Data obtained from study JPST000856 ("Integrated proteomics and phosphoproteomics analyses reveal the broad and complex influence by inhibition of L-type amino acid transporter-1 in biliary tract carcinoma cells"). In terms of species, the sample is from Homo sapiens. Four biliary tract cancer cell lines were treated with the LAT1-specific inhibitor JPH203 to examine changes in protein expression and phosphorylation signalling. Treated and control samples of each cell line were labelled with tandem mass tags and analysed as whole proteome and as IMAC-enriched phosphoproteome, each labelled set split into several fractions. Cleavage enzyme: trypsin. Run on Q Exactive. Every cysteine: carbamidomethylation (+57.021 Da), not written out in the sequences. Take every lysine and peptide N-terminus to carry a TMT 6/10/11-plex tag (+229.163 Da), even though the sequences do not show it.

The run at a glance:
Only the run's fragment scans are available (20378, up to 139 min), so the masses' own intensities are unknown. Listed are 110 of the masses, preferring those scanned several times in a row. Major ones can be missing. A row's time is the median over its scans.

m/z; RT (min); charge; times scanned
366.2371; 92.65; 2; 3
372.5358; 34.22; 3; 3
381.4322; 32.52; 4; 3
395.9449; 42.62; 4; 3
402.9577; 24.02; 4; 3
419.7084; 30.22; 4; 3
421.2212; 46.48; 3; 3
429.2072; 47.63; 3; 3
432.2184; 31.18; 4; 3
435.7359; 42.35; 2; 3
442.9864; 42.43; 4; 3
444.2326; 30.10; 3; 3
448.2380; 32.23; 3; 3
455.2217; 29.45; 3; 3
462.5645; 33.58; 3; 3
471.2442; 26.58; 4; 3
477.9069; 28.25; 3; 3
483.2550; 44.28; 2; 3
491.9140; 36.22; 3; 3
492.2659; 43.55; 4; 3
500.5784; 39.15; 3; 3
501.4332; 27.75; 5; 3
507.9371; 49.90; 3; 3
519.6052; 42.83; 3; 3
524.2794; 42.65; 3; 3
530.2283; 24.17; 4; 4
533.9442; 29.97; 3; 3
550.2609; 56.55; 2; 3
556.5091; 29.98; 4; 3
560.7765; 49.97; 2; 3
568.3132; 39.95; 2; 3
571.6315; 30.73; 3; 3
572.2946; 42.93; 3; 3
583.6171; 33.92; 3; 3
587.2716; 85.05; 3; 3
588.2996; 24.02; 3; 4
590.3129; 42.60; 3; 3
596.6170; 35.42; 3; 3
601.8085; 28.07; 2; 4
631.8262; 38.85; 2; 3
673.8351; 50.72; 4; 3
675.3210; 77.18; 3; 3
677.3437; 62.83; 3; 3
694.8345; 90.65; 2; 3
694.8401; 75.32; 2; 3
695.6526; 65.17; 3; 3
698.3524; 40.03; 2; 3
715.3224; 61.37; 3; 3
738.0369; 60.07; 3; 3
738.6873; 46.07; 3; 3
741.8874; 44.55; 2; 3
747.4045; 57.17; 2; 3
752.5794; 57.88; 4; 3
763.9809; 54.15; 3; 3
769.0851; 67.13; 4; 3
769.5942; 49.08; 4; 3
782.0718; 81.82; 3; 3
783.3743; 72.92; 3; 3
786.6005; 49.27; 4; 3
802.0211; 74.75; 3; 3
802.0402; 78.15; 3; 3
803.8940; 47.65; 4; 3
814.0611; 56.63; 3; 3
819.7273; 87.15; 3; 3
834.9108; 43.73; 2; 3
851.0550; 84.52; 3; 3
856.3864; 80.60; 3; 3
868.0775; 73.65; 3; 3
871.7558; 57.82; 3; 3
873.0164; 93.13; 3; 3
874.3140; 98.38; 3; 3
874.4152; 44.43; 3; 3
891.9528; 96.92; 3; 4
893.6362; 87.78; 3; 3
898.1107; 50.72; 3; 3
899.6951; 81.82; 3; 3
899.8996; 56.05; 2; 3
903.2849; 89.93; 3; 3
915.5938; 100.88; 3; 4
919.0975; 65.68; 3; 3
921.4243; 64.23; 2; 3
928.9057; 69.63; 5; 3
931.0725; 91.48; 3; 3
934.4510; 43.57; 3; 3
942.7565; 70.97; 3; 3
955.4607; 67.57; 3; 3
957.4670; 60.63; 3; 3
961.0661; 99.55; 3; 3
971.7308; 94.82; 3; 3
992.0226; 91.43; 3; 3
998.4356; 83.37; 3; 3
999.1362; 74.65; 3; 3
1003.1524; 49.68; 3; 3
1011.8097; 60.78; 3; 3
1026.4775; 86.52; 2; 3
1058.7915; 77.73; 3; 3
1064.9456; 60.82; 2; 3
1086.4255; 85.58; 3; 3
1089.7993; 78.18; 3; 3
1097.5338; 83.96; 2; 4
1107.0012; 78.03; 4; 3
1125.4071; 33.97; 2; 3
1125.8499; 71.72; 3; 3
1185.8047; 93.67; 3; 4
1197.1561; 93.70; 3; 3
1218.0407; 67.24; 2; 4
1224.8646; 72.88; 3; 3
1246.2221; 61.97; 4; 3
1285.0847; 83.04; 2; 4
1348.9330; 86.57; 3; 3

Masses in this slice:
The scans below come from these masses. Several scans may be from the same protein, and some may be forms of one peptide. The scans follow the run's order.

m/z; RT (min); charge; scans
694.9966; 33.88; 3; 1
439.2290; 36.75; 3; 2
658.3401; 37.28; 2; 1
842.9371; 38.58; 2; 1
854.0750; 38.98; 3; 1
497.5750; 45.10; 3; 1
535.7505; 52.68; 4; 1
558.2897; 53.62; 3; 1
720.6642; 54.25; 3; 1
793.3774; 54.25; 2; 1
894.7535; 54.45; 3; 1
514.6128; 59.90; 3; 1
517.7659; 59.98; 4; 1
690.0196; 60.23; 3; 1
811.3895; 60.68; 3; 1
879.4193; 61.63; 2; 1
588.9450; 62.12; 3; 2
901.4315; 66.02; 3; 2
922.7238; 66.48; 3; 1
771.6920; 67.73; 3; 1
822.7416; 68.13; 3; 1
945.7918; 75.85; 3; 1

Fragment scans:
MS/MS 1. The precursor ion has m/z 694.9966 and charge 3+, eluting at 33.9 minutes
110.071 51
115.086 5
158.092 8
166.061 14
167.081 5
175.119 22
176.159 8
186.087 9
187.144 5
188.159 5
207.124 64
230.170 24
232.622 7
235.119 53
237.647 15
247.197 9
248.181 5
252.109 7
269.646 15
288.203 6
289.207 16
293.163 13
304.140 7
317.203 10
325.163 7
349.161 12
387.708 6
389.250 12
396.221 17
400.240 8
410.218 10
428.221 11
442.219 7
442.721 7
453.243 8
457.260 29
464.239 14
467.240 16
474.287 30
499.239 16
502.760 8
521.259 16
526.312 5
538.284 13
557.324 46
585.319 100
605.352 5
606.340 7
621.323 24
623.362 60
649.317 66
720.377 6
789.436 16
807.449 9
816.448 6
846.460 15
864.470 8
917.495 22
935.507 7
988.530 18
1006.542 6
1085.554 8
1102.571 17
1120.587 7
Peaks accounted for:
mz,ion
175.12,y1
288.20,y2
389.25,y3
526.31,y4
623.36,y5
317.20,b1
464.24,b2
521.26,b3
649.32,b4
442.22,b6^2+
499.24,b7^2+
158.09,y1-NH3
605.35,y5-H2O
606.34,y5-NH3
789.44,y7-H3PO4
846.46,y8-H3PO4
917.50,y9-H3PO4
988.53,y10-H3PO4
1102.57,y11-H3PO4
400.24,b2-CH4SO
457.26,b3-CH4SO
585.32,b4-CH4SO
289.21,a1
621.32,a4
349.16,int. PHN
110.07,H immonium
230.17,whole tag
442.72,b6^2+ M+1
Matches: {"SM[Oxidation]GQPHNAAGPS[Phospho]PHTLR": "99%"}
Protein: Rho GTPase-activating protein 17 (ARHGAP17, Q68EM7)

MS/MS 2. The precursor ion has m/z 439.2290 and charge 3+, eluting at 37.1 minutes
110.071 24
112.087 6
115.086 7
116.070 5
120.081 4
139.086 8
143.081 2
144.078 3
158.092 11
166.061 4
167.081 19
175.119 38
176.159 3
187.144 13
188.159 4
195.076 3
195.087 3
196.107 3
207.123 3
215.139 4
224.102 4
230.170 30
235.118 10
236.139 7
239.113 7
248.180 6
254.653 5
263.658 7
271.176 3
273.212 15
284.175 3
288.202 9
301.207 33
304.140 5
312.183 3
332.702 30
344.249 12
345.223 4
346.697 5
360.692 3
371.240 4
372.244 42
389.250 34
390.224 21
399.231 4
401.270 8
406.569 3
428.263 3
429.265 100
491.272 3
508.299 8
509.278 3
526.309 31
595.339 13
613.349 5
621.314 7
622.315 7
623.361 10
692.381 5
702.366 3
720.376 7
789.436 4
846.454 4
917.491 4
Compared with scan 1, the neutral mass is about 767.30 Da lighter. Recurring here: that scan's y1, y2, y3 and y5.
Peaks accounted for:
mz,ion
175.12,y1
288.20,y2
389.25,y3
263.66,y4^2+
623.36,y5
312.18,y5^2+
301.21,b1
372.24,b2
429.27,b3
158.09,y1-NH3
271.18,y2-NH3
371.24,y3-H2O
508.30,y4-H2O
509.28,y4-NH3
254.65,y4-H2O^2+
346.70,y6-H3PO4^2+
789.44,y7-H3PO4
846.45,y8-H3PO4
917.49,y9-H3PO4
595.34,b5-H3PO4
273.21,a1
344.25,a2
401.27,a3
406.57,prec-H3PO4^3+
187.14,int. TL-CO
207.12,int. PH-CO
215.14,int. TL
235.12,int. PH
239.11,int. HT
110.07,H immonium
112.09,R-NH3 immonium
230.17,whole tag
Matches: {"AAGPS[Phospho]PHTLR": "99%"}
Protein: Rho GTPase-activating protein 17 (ARHGAP17, Q68EM7)

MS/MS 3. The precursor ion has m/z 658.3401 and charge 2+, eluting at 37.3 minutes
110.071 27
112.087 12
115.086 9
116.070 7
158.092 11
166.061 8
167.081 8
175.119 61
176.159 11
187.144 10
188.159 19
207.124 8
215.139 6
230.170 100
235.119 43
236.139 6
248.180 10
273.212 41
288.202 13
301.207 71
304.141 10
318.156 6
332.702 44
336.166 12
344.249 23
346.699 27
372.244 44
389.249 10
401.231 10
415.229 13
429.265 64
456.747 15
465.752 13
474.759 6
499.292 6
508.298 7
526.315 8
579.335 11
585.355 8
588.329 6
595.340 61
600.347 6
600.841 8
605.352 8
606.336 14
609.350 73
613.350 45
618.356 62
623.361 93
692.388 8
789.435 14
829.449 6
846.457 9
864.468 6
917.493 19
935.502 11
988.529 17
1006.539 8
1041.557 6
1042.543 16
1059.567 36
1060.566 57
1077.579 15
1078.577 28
Same neutral mass as scan 2, in a different charge state and at about the same time. The peaks in common include that scan's b1, b2, b3, y1, y2, y3 and y5.
Peaks accounted for:
mz,ion
175.12,y1
288.20,y2
389.25,y3
623.36,y5
301.21,b1
372.24,b2
429.27,b3
526.32,b4
158.09,y1-NH3
508.30,y4-H2O
605.35,y5-H2O
606.34,y5-NH3
789.44,y7-H3PO4
846.46,y8-H3PO4
917.49,y9-H3PO4
595.34,b5-H3PO4
692.39,b6-H3PO4
829.45,b7-H3PO4
415.23,b7-H3PO4^2+
465.75,b8-H3PO4^2+
273.21,a1
344.25,a2
609.35,prec-H3PO4^2+
187.14,int. TL-CO
207.12,int. PH-CO
215.14,int. TL
235.12,int. PH
318.16,int. PHT-H2O
336.17,int. PHT
110.07,H immonium
112.09,R-NH3 immonium
230.17,whole tag
Matches: {"AAGPS[Phospho]PHTLR": "98%"}
Protein: Rho GTPase-activating protein 17 (ARHGAP17, Q68EM7)

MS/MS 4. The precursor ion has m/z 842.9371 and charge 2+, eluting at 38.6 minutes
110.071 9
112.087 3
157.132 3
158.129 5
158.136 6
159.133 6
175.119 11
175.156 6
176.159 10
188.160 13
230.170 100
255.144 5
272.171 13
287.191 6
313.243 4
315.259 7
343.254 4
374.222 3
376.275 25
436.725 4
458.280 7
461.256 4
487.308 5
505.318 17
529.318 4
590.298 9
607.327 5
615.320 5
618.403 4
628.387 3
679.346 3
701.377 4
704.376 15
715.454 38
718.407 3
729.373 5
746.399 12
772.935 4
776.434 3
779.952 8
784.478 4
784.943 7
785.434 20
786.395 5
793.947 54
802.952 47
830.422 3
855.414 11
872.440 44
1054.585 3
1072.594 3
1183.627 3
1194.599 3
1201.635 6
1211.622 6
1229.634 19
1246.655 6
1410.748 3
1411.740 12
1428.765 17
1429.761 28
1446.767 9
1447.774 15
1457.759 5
Peaks accounted for:
mz,ion
376.28,y1
505.32,y2
618.40,y3
715.45,y4
287.19,b1
374.22,b2
461.26,b3
590.30,b4
746.40,b5
487.31,y2-H2O
784.48,y5-H3PO4
729.37,b5-NH3
786.40,b6-NH3
872.44,b7-H3PO4
436.73,b7-H3PO4^2+
1211.62,b10-H3PO4
718.41,a5
793.95,prec-H3PO4^2+
112.09,R-NH3 immonium
230.17,whole tag
Matches: {"GSSERGS[Phospho]PIEK": "99%"}
Protein: Zinc finger transcription factor Trps1 (TRPS1, Q9UHF7)

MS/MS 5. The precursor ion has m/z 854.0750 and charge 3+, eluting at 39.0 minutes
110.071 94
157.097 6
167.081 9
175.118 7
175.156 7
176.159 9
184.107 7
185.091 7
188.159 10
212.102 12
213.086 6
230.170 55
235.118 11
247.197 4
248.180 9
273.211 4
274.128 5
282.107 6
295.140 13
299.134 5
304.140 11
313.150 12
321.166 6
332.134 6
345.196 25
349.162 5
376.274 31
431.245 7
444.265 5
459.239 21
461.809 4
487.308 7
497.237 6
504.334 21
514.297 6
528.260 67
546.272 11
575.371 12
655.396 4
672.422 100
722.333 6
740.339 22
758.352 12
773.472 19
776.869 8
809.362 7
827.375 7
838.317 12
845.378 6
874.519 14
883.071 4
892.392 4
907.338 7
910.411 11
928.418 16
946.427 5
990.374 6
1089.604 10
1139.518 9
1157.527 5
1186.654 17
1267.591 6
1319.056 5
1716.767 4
Peaks accounted for:
mz,ion
376.27,y1
504.33,y2
575.37,y3
672.42,y4
773.47,y5
874.52,y6
1089.60,y8
1186.65,y9
345.20,b1
459.24,b2
838.32,b5
487.31,y2-NH3
655.40,y4-NH3
528.26,b3-H3PO4
740.34,b5-H3PO4
827.38,b6-H3PO4
907.34,b6-H2O
928.42,b7-H3PO4
1139.52,b9-H3PO4
845.38,b14-H3PO4^2+
431.25,a2
157.10,int. PS-CO
167.08,int. PS-H2O
184.11,int. PN-CO
185.09,int. PS
212.10,int. PN
213.09,int. PD
235.12,int. HP
295.14,int. TPN-H2O
313.15,int. TPN
349.16,int. PNH
110.07,H immonium
230.17,whole tag
Matches: {"DNS[Phospho]PDSTPNHPSQTTPAQK": "80%", "DNSPDST[Phospho]PNHPSQTTPAQK": "15%"}
The site of the modification is ambiguous.
Protein: Ankyrin repeat domain-containing protein 12 (ANKRD12, Q6UB98)

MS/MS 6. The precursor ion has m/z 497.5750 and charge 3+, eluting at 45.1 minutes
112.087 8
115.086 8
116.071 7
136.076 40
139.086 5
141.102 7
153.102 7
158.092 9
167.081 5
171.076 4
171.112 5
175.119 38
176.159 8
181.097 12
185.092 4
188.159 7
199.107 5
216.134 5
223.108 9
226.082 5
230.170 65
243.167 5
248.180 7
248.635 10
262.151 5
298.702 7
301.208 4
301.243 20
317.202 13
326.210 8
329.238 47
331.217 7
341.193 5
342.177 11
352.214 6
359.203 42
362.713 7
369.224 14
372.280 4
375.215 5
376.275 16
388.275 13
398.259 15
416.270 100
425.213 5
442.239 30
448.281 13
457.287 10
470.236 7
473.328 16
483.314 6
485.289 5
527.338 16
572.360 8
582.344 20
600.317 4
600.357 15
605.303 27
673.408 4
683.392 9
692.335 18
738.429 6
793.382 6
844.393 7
Peaks accounted for:
mz,ion
175.12,y1
262.15,y2
359.20,y3
329.24,b1
416.27,b2
600.36,b4
158.09,y1-NH3
341.19,y3-H2O
342.18,y3-NH3
442.24,y4-H3PO4
605.30,y5-H3PO4
692.34,y6-H3PO4
793.38,y7-H3PO4
398.26,b2-H2O
582.34,b4-H2O
683.39,b5-H2O
301.24,a1
388.28,a2
572.36,a4
167.08,int. SP-H2O
185.09,int. SP
112.09,R-NH3 immonium
136.08,Y immonium
230.17,whole tag
Matches: {"VSPSTSYT[Phospho]PSR": "99%"}
Protein: Mini-chromosome maintenance complex-binding protein (MCMBP, Q9BTE3)

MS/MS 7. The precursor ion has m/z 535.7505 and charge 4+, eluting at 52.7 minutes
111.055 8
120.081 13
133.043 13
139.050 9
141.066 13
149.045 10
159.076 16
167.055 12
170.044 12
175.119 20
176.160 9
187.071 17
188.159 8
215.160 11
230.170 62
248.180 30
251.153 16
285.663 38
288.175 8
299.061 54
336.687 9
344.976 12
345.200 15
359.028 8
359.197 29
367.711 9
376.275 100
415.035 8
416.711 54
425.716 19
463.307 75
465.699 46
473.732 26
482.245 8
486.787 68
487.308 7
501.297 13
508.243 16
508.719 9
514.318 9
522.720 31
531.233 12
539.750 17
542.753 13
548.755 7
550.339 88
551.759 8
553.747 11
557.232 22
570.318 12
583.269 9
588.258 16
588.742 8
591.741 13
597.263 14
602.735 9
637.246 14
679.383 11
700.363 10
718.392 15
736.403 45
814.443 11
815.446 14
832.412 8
Peaks accounted for:
mz,ion
376.28,y1
463.31,y2
550.34,y3
679.38,y4
736.40,y5
501.30,b2
251.15,b2^2+
465.70,b5^2+
522.72,b6^2+
602.74,b7^2+
718.39,y5-H2O
570.32,b3-H3PO4
285.66,b3-H3PO4^2+
359.20,b4-H3PO4^2+
832.41,b5-H3PO4
416.71,b5-H3PO4^2+
473.73,b6-H3PO4^2+
553.75,b7-H3PO4^2+
597.26,b8-H3PO4^2+
637.25,b8-H2O^2+
159.08,int. GE-CO
187.07,int. GE
120.08,F immonium
133.04,C(cam) immonium
230.17,whole tag
Matches: {"RDS[Phospho]FDNCSLGESSK": "99%"}
Protein: Telomere-associated protein RIF1 (RIF1, Q5UIP0)

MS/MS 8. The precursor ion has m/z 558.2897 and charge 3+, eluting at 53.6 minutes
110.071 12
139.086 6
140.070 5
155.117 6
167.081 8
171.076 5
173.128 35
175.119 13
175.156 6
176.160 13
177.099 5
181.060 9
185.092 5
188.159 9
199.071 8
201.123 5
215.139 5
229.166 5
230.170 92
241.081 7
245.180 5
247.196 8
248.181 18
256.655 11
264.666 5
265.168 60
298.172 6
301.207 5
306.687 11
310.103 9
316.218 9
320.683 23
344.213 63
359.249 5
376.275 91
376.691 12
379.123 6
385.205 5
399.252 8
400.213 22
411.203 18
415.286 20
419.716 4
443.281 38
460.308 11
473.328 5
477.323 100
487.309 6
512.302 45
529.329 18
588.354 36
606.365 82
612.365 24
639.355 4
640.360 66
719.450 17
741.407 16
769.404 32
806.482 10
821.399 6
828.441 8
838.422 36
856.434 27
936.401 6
Peaks accounted for:
mz,ion
376.28,y1
477.32,y2
606.37,y3
719.45,y4
806.48,y5
344.21,b1
443.28,b2
359.25,y1-NH3
588.35,y3-H2O
512.30,b3-H3PO4
640.36,b4-H3PO4
769.40,b5-H3PO4
856.43,b6-H3PO4
936.40,b6-H2O
316.22,a1
415.29,a2
173.13,int. SL-CO
201.12,int. SL
230.17,whole tag
Matches: {"NVS[Phospho]QESLETK": "99%"}
Protein: Telomere-associated protein RIF1 (RIF1, Q5UIP0)

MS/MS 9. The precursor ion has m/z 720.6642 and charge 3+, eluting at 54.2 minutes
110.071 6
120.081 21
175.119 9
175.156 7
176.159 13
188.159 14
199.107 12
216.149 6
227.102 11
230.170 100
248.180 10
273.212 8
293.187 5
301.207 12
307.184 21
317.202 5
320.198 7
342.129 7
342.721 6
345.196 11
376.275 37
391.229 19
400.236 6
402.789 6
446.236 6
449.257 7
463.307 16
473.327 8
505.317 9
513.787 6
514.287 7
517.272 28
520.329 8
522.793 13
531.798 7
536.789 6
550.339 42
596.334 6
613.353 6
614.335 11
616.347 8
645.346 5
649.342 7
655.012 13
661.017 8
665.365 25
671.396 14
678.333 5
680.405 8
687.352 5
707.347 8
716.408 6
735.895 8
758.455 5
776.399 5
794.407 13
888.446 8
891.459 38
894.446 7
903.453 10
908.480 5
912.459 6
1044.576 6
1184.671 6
Peaks accounted for:
mz,ion
376.28,y1
463.31,y2
550.34,y3
665.37,y4
794.41,y5
891.46,y6
446.24,y6^2+
301.21,b1
776.40,y5-H2O
307.18,b4-H3PO4^2+
400.24,b6-H3PO4^2+
273.21,a1
342.13,int. PED
120.08,F immonium
230.17,whole tag
Matches: {"ASS[Phospho]RVSGS[Phospho]FPEDSSK with an M+1 precursor": "45%", "AS[Phospho]SRVSGS[Phospho]FPEDSSK with an M+1 precursor": "30%", "ASS[Phospho]RVS[Phospho]GSFPEDSSK with an M+1 precursor": "10%", "AS[Phospho]SRVS[Phospho]GSFPEDSSK with an M+1 precursor": "5%"}
The site of the modification is ambiguous.
Protein: Syntaxin-7 (STX7, O15400)

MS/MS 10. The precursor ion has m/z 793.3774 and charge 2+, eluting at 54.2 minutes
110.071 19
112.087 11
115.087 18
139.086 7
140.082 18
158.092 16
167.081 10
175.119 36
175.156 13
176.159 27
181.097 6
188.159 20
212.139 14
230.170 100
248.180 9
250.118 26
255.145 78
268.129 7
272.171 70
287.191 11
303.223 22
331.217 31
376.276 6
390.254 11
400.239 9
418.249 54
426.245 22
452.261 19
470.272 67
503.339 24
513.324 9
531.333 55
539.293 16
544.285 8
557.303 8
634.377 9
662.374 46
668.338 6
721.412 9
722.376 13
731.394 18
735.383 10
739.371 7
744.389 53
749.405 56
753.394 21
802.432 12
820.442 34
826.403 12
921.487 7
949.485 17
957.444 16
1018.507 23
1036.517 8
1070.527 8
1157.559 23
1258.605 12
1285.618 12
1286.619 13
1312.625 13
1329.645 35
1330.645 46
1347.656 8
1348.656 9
Peaks accounted for:
mz,ion
175.12,y1
272.17,y2
470.27,y4
331.22,b1
418.25,b2
531.33,b3
662.37,b4
749.41,b5
820.44,b6
949.49,b7
158.09,y1-NH3
255.15,y2-NH3
452.26,y4-H2O
539.29,y5-H3PO4
668.34,y6-H3PO4
739.37,y7-H3PO4
826.40,y8-H3PO4
957.44,y9-H3PO4
1070.53,y10-H3PO4
1157.56,y11-H3PO4
400.24,b2-H2O
513.32,b3-H2O
731.39,b5-H2O
802.43,b6-H2O
1018.51,b8-H3PO4
303.22,a1
390.25,a2
503.34,a3
634.38,a4
721.41,a5
921.49,a7
744.39,prec-H3PO4^2+
112.09,R-NH3 immonium
230.17,whole tag
Matches: {"TSLMSAES[Phospho]PTPR": "55%", "TSLMSAESPT[Phospho]PR": "40%"}
The site of the modification is ambiguous.
Protein: Presenilin-2 (PSEN2, P49810)

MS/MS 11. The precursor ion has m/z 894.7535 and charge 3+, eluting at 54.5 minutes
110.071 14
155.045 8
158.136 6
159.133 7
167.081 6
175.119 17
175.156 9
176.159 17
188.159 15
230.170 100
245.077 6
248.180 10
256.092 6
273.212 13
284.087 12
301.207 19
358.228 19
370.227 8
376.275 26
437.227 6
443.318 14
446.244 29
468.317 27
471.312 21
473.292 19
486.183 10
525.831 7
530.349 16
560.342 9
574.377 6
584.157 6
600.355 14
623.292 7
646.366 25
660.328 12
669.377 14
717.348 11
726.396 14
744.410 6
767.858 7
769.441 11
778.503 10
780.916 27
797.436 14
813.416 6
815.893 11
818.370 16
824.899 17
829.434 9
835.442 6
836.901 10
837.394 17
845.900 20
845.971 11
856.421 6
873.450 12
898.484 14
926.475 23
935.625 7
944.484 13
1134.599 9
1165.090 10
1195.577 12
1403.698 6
Peaks accounted for:
mz,ion
376.28,y1
935.63,y4
468.32,y4^2+
525.83,y5^2+
301.21,b1
358.23,b2
471.31,b3
600.36,b4
560.34,y6-H3PO4^2+
646.37,y8-H3PO4^2+
780.92,y11-H3PO4^2+
669.38,b5-H3PO4
726.40,b6-H3PO4
797.44,b7-H3PO4
926.48,b8-H3PO4
1195.58,b11-H3PO4
273.21,a1
443.32,a3
230.17,whole tag
Matches: {"AGLES[Phospho]GAEPGDGDS[Phospho]DTTKK": "99%"}
Protein: H/ACA ribonucleoprotein complex subunit DKC1 (DKC1, O60832)

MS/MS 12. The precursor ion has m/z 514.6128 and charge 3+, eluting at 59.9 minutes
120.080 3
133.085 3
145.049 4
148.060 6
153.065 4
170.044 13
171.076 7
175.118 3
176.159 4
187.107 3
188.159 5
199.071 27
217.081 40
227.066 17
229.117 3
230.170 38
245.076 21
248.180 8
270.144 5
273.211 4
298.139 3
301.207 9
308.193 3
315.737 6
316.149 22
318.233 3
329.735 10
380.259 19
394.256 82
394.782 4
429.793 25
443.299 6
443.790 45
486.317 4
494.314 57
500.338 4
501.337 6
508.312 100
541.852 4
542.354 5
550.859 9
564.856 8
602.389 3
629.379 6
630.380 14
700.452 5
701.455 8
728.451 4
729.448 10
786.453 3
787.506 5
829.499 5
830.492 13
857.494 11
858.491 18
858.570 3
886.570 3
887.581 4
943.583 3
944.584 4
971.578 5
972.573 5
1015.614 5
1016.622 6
Peaks accounted for:
mz,ion
148.06,y1
301.21,b1
329.74,b2^2+
787.51,b3
394.26,b3^2+
886.57,b4
443.79,b4^2+
1015.61,b5
508.31,b5^2+
564.86,b6^2+
217.08,y2-H3PO4
316.15,y3-H3PO4
273.21,a1
229.12,int. EV
230.17,whole tag
Matches: {"AKEVELVS[Phospho]E": "99%"}
Protein: H/ACA ribonucleoprotein complex subunit DKC1 (DKC1, O60832)

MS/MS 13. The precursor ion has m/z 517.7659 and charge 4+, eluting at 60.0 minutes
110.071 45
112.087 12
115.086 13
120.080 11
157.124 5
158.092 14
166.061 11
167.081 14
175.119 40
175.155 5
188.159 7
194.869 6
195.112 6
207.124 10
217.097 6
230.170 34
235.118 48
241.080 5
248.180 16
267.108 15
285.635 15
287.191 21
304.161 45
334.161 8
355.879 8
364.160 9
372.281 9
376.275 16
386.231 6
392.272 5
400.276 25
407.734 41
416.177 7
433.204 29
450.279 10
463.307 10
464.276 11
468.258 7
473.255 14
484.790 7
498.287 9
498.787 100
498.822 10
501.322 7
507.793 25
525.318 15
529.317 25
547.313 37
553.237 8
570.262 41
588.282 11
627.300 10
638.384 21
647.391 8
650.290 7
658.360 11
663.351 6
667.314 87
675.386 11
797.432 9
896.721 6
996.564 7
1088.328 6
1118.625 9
Peaks accounted for:
mz,ion
175.12,y1
304.16,y2
433.20,y3
570.26,y4
285.64,y4^2+
667.31,y5
334.16,y5^2+
287.19,b1
400.28,b2
529.32,b3
658.36,b4
407.73,b5^2+
464.28,b6^2+
158.09,y1-NH3
416.18,y3-NH3
553.24,y4-NH3
650.29,y5-NH3
797.43,b5-NH3
996.56,b7-H3PO4
498.79,b7-H3PO4^2+
547.31,b8-H3PO4^2+
372.28,a2
501.32,a3
195.11,int. PP
207.12,int. PH-CO
235.12,int. PH
267.11,int. HE
364.16,int. PHE
110.07,H immonium
112.09,R-NH3 immonium
230.17,whole tag
Matches: {"GLEERLS[Phospho]PPLPHEER": "99%"}
Protein: Centrosomal protein of 164 kDa (CEP164, Q9UPV0)

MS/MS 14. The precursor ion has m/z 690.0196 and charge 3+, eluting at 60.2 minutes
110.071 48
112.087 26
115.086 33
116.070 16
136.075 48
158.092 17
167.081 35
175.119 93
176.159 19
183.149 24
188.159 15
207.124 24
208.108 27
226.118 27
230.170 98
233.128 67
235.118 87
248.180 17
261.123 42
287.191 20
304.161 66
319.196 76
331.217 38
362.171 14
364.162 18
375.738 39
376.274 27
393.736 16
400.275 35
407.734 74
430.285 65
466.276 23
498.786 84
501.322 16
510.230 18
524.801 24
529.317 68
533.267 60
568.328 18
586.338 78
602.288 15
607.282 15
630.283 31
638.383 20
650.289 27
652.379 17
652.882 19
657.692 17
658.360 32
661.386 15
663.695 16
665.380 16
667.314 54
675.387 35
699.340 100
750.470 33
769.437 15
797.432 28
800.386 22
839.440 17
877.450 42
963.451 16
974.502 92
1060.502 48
The same neutral mass as scan 13, at another charge and at about the same time. The peaks in common include scan 13's b1, b2, b3, b4, b5^2+, y1, y2 and y5.
Peaks accounted for:
mz,ion
175.12,y1
304.16,y2
667.31,y5
877.45,y7
974.50,y8
287.19,b1
400.28,b2
529.32,b3
658.36,b4
407.73,b5^2+
158.09,y1-NH3
650.29,y5-NH3
797.43,b5-NH3
498.79,b7-H3PO4^2+
652.38,b10-H3PO4^2+
769.44,b12-H3PO4^2+
501.32,a3
364.16,int. PHE
110.07,H immonium
112.09,R-NH3 immonium
230.17,whole tag
652.88,b10-H3PO4^2+ M+1
Matches: {"GLEERLS[Phospho]PPLPHEER": "99%"}
Protein: Centrosomal protein of 164 kDa (CEP164, Q9UPV0)

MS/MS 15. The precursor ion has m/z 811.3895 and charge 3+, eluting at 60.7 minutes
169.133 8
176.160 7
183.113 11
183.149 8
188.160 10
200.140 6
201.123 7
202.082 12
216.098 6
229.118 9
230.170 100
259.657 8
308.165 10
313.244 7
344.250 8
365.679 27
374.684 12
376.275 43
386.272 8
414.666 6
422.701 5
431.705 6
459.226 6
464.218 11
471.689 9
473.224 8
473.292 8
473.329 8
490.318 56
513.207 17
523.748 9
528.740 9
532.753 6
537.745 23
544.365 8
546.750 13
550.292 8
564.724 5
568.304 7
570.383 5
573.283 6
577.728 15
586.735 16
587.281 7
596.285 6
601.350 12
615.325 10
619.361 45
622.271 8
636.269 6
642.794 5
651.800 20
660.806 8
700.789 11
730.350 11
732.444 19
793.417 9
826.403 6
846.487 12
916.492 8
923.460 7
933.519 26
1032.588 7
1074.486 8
Peaks accounted for:
mz,ion
376.28,y1
490.32,y2
619.36,y3
732.44,y4
846.49,y5
933.52,y6
1032.59,y7
386.27,b1
414.67,b4^2+
471.69,b5^2+
586.74,b7^2+
636.27,b8^2+
700.79,b9^2+
473.29,y2-NH3
601.35,y3-H2O
916.49,y6-NH3
615.33,b3-H3PO4
308.17,b3-H3PO4^2+
730.35,b4-H3PO4
365.68,b4-H3PO4^2+
422.70,b5-H3PO4^2+
473.22,b6-H3PO4^2+
513.21,b6-H2O^2+
1074.49,b7-H3PO4
537.75,b7-H3PO4^2+
577.73,b7-H2O^2+
587.28,b8-H3PO4^2+
651.80,b9-H3PO4^2+
201.12,int. EV-CO
202.08,int. SN
216.10,int. NT
229.12,int. EV
230.17,whole tag
Matches: {"RCS[Phospho]DNTEVEVSNLENK": "99%"}
Protein: Anillin (ANLN, Q9NQW6)

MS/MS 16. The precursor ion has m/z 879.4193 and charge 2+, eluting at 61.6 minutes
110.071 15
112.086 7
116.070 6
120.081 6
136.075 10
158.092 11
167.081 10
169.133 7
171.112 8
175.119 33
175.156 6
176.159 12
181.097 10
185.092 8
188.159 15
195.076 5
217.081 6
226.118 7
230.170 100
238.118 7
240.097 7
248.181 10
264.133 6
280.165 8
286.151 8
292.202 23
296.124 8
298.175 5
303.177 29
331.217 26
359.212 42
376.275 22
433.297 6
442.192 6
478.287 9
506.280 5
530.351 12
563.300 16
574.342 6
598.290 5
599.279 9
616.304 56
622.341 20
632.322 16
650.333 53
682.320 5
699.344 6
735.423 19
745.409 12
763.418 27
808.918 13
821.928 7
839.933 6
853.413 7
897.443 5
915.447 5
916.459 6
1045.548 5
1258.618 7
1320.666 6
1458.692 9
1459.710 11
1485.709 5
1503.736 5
Peaks accounted for:
mz,ion
175.12,y1
303.18,y2
616.30,y5
359.21,b1
506.28,b2
563.30,b3
650.33,b4
763.42,b5
158.09,y1-NH3
286.15,y2-NH3
598.29,y5-H2O
599.28,y5-NH3
699.34,y6-H3PO4
897.44,y8-H3PO4
632.32,b4-H2O
745.41,b5-H2O
331.22,a1
478.29,a2
622.34,a4
735.42,a5
167.08,int. PS-H2O
185.09,int. PS
217.08,int. SE
280.17,int. SLP-H2O
298.18,int. SLP
442.19,int. PSEQ
112.09,R-NH3 immonium
120.08,F immonium
230.17,whole tag
Matches: {"EFGSLPTT[Phospho]PSEQR": "95%"}
Protein: Syntaxin-7 (STX7, O15400)

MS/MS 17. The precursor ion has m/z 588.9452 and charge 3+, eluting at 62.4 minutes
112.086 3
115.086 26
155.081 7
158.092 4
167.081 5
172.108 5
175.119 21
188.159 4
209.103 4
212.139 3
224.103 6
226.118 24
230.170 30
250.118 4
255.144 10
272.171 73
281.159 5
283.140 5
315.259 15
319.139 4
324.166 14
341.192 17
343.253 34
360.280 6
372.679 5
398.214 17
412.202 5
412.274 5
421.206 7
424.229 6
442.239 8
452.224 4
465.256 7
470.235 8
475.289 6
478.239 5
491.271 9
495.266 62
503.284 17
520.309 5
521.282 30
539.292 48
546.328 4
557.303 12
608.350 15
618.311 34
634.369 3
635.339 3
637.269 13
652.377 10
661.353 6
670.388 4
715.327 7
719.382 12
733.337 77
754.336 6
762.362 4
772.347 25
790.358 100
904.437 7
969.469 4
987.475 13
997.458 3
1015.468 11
Peaks accounted for:
mz,ion
175.12,y1
272.17,y2
637.27,y5
319.14,y5^2+
343.25,b1
503.28,b2
618.31,b3
733.34,b4
790.36,b5
1015.47,b7
158.09,y1-NH3
255.14,y2-NH3
341.19,y3-H3PO4
442.24,y4-H3PO4
539.29,y5-H3PO4
652.38,y6-H3PO4
715.33,b4-H2O
772.35,b5-H2O
997.46,b7-H2O
315.26,a1
475.29,a2
762.36,a5
987.48,a7
155.08,int. GP
226.12,int. PQ
283.14,int. GPQ
112.09,R-NH3 immonium
230.17,whole tag
Matches: {"LCDDGPQLPTS[Phospho]PR": "98%"}
Protein: Vinexin (SORBS3, O60504)

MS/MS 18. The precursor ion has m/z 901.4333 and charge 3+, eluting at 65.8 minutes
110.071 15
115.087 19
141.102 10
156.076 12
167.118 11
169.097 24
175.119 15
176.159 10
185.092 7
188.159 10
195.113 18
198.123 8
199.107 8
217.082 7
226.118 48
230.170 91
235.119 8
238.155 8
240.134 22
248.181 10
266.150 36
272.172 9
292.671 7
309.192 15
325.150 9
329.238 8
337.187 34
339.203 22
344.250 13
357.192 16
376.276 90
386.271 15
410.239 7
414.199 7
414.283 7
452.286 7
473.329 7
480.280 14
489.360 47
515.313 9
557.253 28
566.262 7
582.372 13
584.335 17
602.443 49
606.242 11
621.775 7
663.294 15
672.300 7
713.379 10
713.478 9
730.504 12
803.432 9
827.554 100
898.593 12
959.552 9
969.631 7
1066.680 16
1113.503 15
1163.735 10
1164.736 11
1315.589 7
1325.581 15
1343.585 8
Peaks accounted for:
mz,ion
376.28,y1
489.36,y2
602.44,y3
730.50,y4
827.55,y5
414.28,y5^2+
898.59,y6
969.63,y7
1066.68,y8
1163.74,y9
582.37,y9^2+
386.27,b1
515.31,b2
713.48,y4-NH3
584.34,b3-H3PO4
292.67,b3-H3PO4^2+
713.38,b4-H3PO4
357.19,b4-H3PO4^2+
606.24,b8-H3PO4^2+
240.13,int. PAA
266.15,int. PPA
337.19,int. PPAA
339.20,int. PQL
410.24,int. APQL
452.29,int. PQLI
230.17,whole tag
1164.74,y9 M+1
Matches: {"RES[Phospho]ESES[Phospho]DETPPAAPQLIK": "35%", "RES[Phospho]ESESDET[Phospho]PPAAPQLIK": "35%", "RES[Phospho]ES[Phospho]ESDETPPAAPQLIK": "25%"}
The site of the modification is ambiguous.
Protein: H/ACA ribonucleoprotein complex subunit DKC1 (DKC1, O60832)

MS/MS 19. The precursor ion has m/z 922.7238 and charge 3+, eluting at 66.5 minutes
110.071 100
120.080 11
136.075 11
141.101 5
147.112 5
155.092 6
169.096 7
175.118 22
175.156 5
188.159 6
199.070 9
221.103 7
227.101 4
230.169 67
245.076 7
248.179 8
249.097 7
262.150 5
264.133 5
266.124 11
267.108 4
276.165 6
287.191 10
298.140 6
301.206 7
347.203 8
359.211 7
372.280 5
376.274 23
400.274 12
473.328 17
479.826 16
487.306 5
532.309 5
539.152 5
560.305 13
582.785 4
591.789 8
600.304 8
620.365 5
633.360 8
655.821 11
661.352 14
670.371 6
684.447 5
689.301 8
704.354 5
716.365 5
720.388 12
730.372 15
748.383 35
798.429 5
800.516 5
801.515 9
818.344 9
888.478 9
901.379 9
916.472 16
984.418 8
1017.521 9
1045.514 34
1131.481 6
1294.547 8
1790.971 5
Peaks accounted for:
mz,ion
175.12,y1
276.17,y2
347.20,y3
689.30,y5
818.34,y6
287.19,b1
400.27,b2
560.31,b3
661.35,b4
748.38,b5
916.47,b7
1045.51,b8
591.79,b9^2+
655.82,b10^2+
901.38,y7-H3PO4
730.37,b5-H2O
582.79,b9-H2O^2+
372.28,a2
532.31,a3
633.36,a4
720.39,a5
888.48,a7
1017.52,a8
141.10,int. PA-CO
169.10,int. PA
249.10,int. EH-H2O
266.12,int. HQ
267.11,int. EH
298.14,int. PAE
110.07,H immonium
120.08,F immonium
136.08,Y immonium
230.17,whole tag
Matches: {"GLCTSPAEHQYFM[Oxidation]T[Phospho]EY[Phospho]VATR": "75%", "GLCTSPAEHQY[Phospho]FM[Oxidation]TEY[Phospho]VATR": "25%"}
The site of the modification is ambiguous.
Protein: Mitogen-activated protein kinase 7 (MAPK7, Q13164)

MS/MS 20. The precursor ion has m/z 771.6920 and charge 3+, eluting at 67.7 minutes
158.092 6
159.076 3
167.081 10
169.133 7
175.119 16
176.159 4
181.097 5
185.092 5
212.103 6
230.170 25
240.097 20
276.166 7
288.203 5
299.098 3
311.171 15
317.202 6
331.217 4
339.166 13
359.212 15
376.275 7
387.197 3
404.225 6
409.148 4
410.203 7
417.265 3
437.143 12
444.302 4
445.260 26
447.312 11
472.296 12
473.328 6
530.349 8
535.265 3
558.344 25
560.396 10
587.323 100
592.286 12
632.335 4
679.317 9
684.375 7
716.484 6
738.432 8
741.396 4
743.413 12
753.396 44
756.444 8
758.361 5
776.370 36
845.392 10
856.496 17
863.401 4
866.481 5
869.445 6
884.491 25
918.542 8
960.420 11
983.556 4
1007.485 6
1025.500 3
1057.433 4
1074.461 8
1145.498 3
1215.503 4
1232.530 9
Peaks accounted for:
mz,ion
175.12,y1
276.17,y2
404.23,y3
535.27,y4
592.29,y5
679.32,y6
776.37,y7
359.21,b1
472.30,b2
587.32,b3
684.38,b4
884.49,b6
983.56,b7
158.09,y1-NH3
387.20,y3-NH3
758.36,y7-H2O
845.39,y8-H3PO4
960.42,y9-H3PO4
1074.46,y10-H3PO4
1145.50,y11-H3PO4
1232.53,y12-H3PO4
753.40,b5-H2O
866.48,b6-H2O
331.22,a1
444.30,a2
856.50,a6
159.08,int. SA
167.08,int. PS-H2O
185.09,int. PS
230.17,whole tag
Matches: {"ELDPSLVSANDS[Phospho]PSGMQTR": "98%"}
Protein: Telomere-associated protein RIF1 (RIF1, Q5UIP0)

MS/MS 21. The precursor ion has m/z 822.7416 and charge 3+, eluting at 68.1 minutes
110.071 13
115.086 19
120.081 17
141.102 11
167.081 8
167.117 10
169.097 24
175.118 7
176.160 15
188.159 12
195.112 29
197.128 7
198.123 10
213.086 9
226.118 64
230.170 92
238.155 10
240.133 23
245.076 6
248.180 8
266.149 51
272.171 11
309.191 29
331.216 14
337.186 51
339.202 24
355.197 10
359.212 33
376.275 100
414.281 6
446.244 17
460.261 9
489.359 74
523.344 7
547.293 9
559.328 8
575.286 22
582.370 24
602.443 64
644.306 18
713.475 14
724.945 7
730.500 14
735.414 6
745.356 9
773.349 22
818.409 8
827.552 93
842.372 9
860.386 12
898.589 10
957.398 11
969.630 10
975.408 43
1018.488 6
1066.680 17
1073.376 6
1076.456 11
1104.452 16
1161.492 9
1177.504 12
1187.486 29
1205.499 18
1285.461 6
Peaks accounted for:
mz,ion
376.28,y1
489.36,y2
602.44,y3
730.50,y4
827.55,y5
414.28,y5^2+
898.59,y6
969.63,y7
1066.68,y8
582.37,y9^2+
359.21,b1
446.24,b2
575.29,b3
1073.38,b7
713.48,y4-NH3
644.31,b4-H3PO4
773.35,b5-H3PO4
860.39,b6-H3PO4
975.41,b7-H3PO4
1104.45,b8-H3PO4
1205.50,b9-H3PO4
1285.46,b9-H2O
331.22,a1
547.29,a3
141.10,int. PA-CO
167.12,int. PP-CO
169.10,int. PA
195.11,int. PP
198.12,int. PQ-CO
226.12,int. PQ
240.13,int. PAA
245.08,int. DE
266.15,int. PPA
337.19,int. PPAA
339.20,int. PQL
230.17,whole tag
Matches: {"ESES[Phospho]ESDETPPAAPQLIK": "85%", "ESESES[Phospho]DETPPAAPQLIK": "15%"}
The site of the modification is ambiguous.
Protein: H/ACA ribonucleoprotein complex subunit DKC1 (DKC1, O60832)

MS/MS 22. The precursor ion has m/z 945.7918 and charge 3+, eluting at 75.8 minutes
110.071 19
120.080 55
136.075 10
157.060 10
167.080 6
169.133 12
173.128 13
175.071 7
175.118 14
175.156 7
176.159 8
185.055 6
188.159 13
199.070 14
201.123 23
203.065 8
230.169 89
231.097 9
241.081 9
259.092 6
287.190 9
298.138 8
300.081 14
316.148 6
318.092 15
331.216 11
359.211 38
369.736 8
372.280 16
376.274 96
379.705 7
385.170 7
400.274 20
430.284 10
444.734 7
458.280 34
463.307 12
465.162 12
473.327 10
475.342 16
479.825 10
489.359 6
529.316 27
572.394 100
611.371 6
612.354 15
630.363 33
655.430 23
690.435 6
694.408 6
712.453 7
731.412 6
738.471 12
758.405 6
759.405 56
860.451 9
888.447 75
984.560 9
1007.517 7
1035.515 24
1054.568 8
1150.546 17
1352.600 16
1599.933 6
Peaks accounted for:
mz,ion
376.27,y1
475.34,y2
572.39,y3
359.21,b1
458.28,b2
529.32,b3
630.36,b4
759.41,b5
888.45,b6
1035.52,b7
655.43,y4-H3PO4
612.35,b4-H2O
331.22,a1
430.28,a2
731.41,a5
860.45,a6
1007.52,a7
173.13,int. IS-CO
175.07,int. SD-CO
185.06,int. SD-H2O
201.12,int. IS
203.07,int. SD
231.10,int. TE
241.08,int. EE-H2O
259.09,int. EE
298.14,int. SDI-H2O
316.15,int. SDI
120.08,F immonium
230.17,whole tag
Matches: {"EVATEEFNSDISLSDNTT[Phospho]PVK with an M+1 precursor": "80%", "EVATEEFN[Deamidated]S[Phospho]DISLSDNTTPVK": "5%"}
Protein: Telomere-associated protein RIF1 (RIF1, Q5UIP0)

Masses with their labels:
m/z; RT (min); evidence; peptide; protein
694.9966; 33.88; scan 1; SM[Oxidation]GQPHNAAGPS[Phospho]PHTLR; ARHGAP17
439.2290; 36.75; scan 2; AAGPS[Phospho]PHTLR; ARHGAP17
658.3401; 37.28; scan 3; AAGPS[Phospho]PHTLR; ARHGAP17
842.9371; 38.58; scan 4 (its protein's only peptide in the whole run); GSSERGS[Phospho]PIEK; TRPS1 (rests on one peptide)
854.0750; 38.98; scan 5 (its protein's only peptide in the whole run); DNS[Phospho]PDSTPNHPSQTTPAQK (site uncertain); ANKRD12 (rests on one peptide)
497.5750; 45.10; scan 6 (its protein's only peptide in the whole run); VSPSTSYT[Phospho]PSR; MCMBP (rests on one peptide)
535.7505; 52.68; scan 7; RDS[Phospho]FDNCSLGESSK; RIF1
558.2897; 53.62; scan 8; NVS[Phospho]QESLETK; RIF1
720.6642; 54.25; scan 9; ASS[Phospho]RVSGS[Phospho]FPEDSSK with an M+1 precursor (site uncertain); STX7
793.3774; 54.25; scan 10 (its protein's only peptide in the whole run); TSLMSAES[Phospho]PTPR (site uncertain); PSEN2 (rests on one peptide)
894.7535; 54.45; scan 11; AGLES[Phospho]GAEPGDGDS[Phospho]DTTKK; DKC1
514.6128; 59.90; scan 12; AKEVELVS[Phospho]E; DKC1
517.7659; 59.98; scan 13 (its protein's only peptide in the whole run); GLEERLS[Phospho]PPLPHEER; CEP164 (rests on one peptide)
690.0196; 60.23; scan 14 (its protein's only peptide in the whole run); GLEERLS[Phospho]PPLPHEER; CEP164 (rests on one peptide)
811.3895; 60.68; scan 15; RCS[Phospho]DNTEVEVSNLENK; ANLN
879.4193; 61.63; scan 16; EFGSLPTT[Phospho]PSEQR; STX7
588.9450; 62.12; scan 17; LCDDGPQLPTS[Phospho]PR; SORBS3
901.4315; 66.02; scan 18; RES[Phospho]ESES[Phospho]DETPPAAPQLIK (site uncertain); DKC1
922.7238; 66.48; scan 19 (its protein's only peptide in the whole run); GLCTSPAEHQYFM[Oxidation]T[Phospho]EY[Phospho]VATR (site uncertain); MAPK7 (rests on one peptide)
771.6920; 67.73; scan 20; ELDPSLVSANDS[Phospho]PSGMQTR; RIF1
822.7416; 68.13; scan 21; ESES[Phospho]ESDETPPAAPQLIK (site uncertain); DKC1
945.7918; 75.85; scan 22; EVATEEFNSDISLSDNTT[Phospho]PVK with an M+1 precursor (modification uncertain); RIF1

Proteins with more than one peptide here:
- Scans 1, 2 and 3: 2 peptides of Rho GTPase-activating protein 17 (ARHGAP17, Q68EM7). These scans cover residues 614-630 of its 881 residues.
- Scans 7, 8, 20 and 22: 4 peptides of Telomere-associated protein RIF1 (RIF1, Q5UIP0). These scans cover residues 1686-1699, 1871-1880, 1963-1983 and 2150-2168 of its 2472 residues.
- Scans 9 and 16: 2 peptides of Syntaxin-7 (STX7, O15400). These scans cover residues 72-84 and 124-138 of its 261 residues.
- Scans 11, 12, 18 and 21: 4 peptides of H/ACA ribonucleoprotein complex subunit DKC1 (DKC1, O60832). These scans cover residues 449-467, 481-499 and 506-514 of its 514 residues.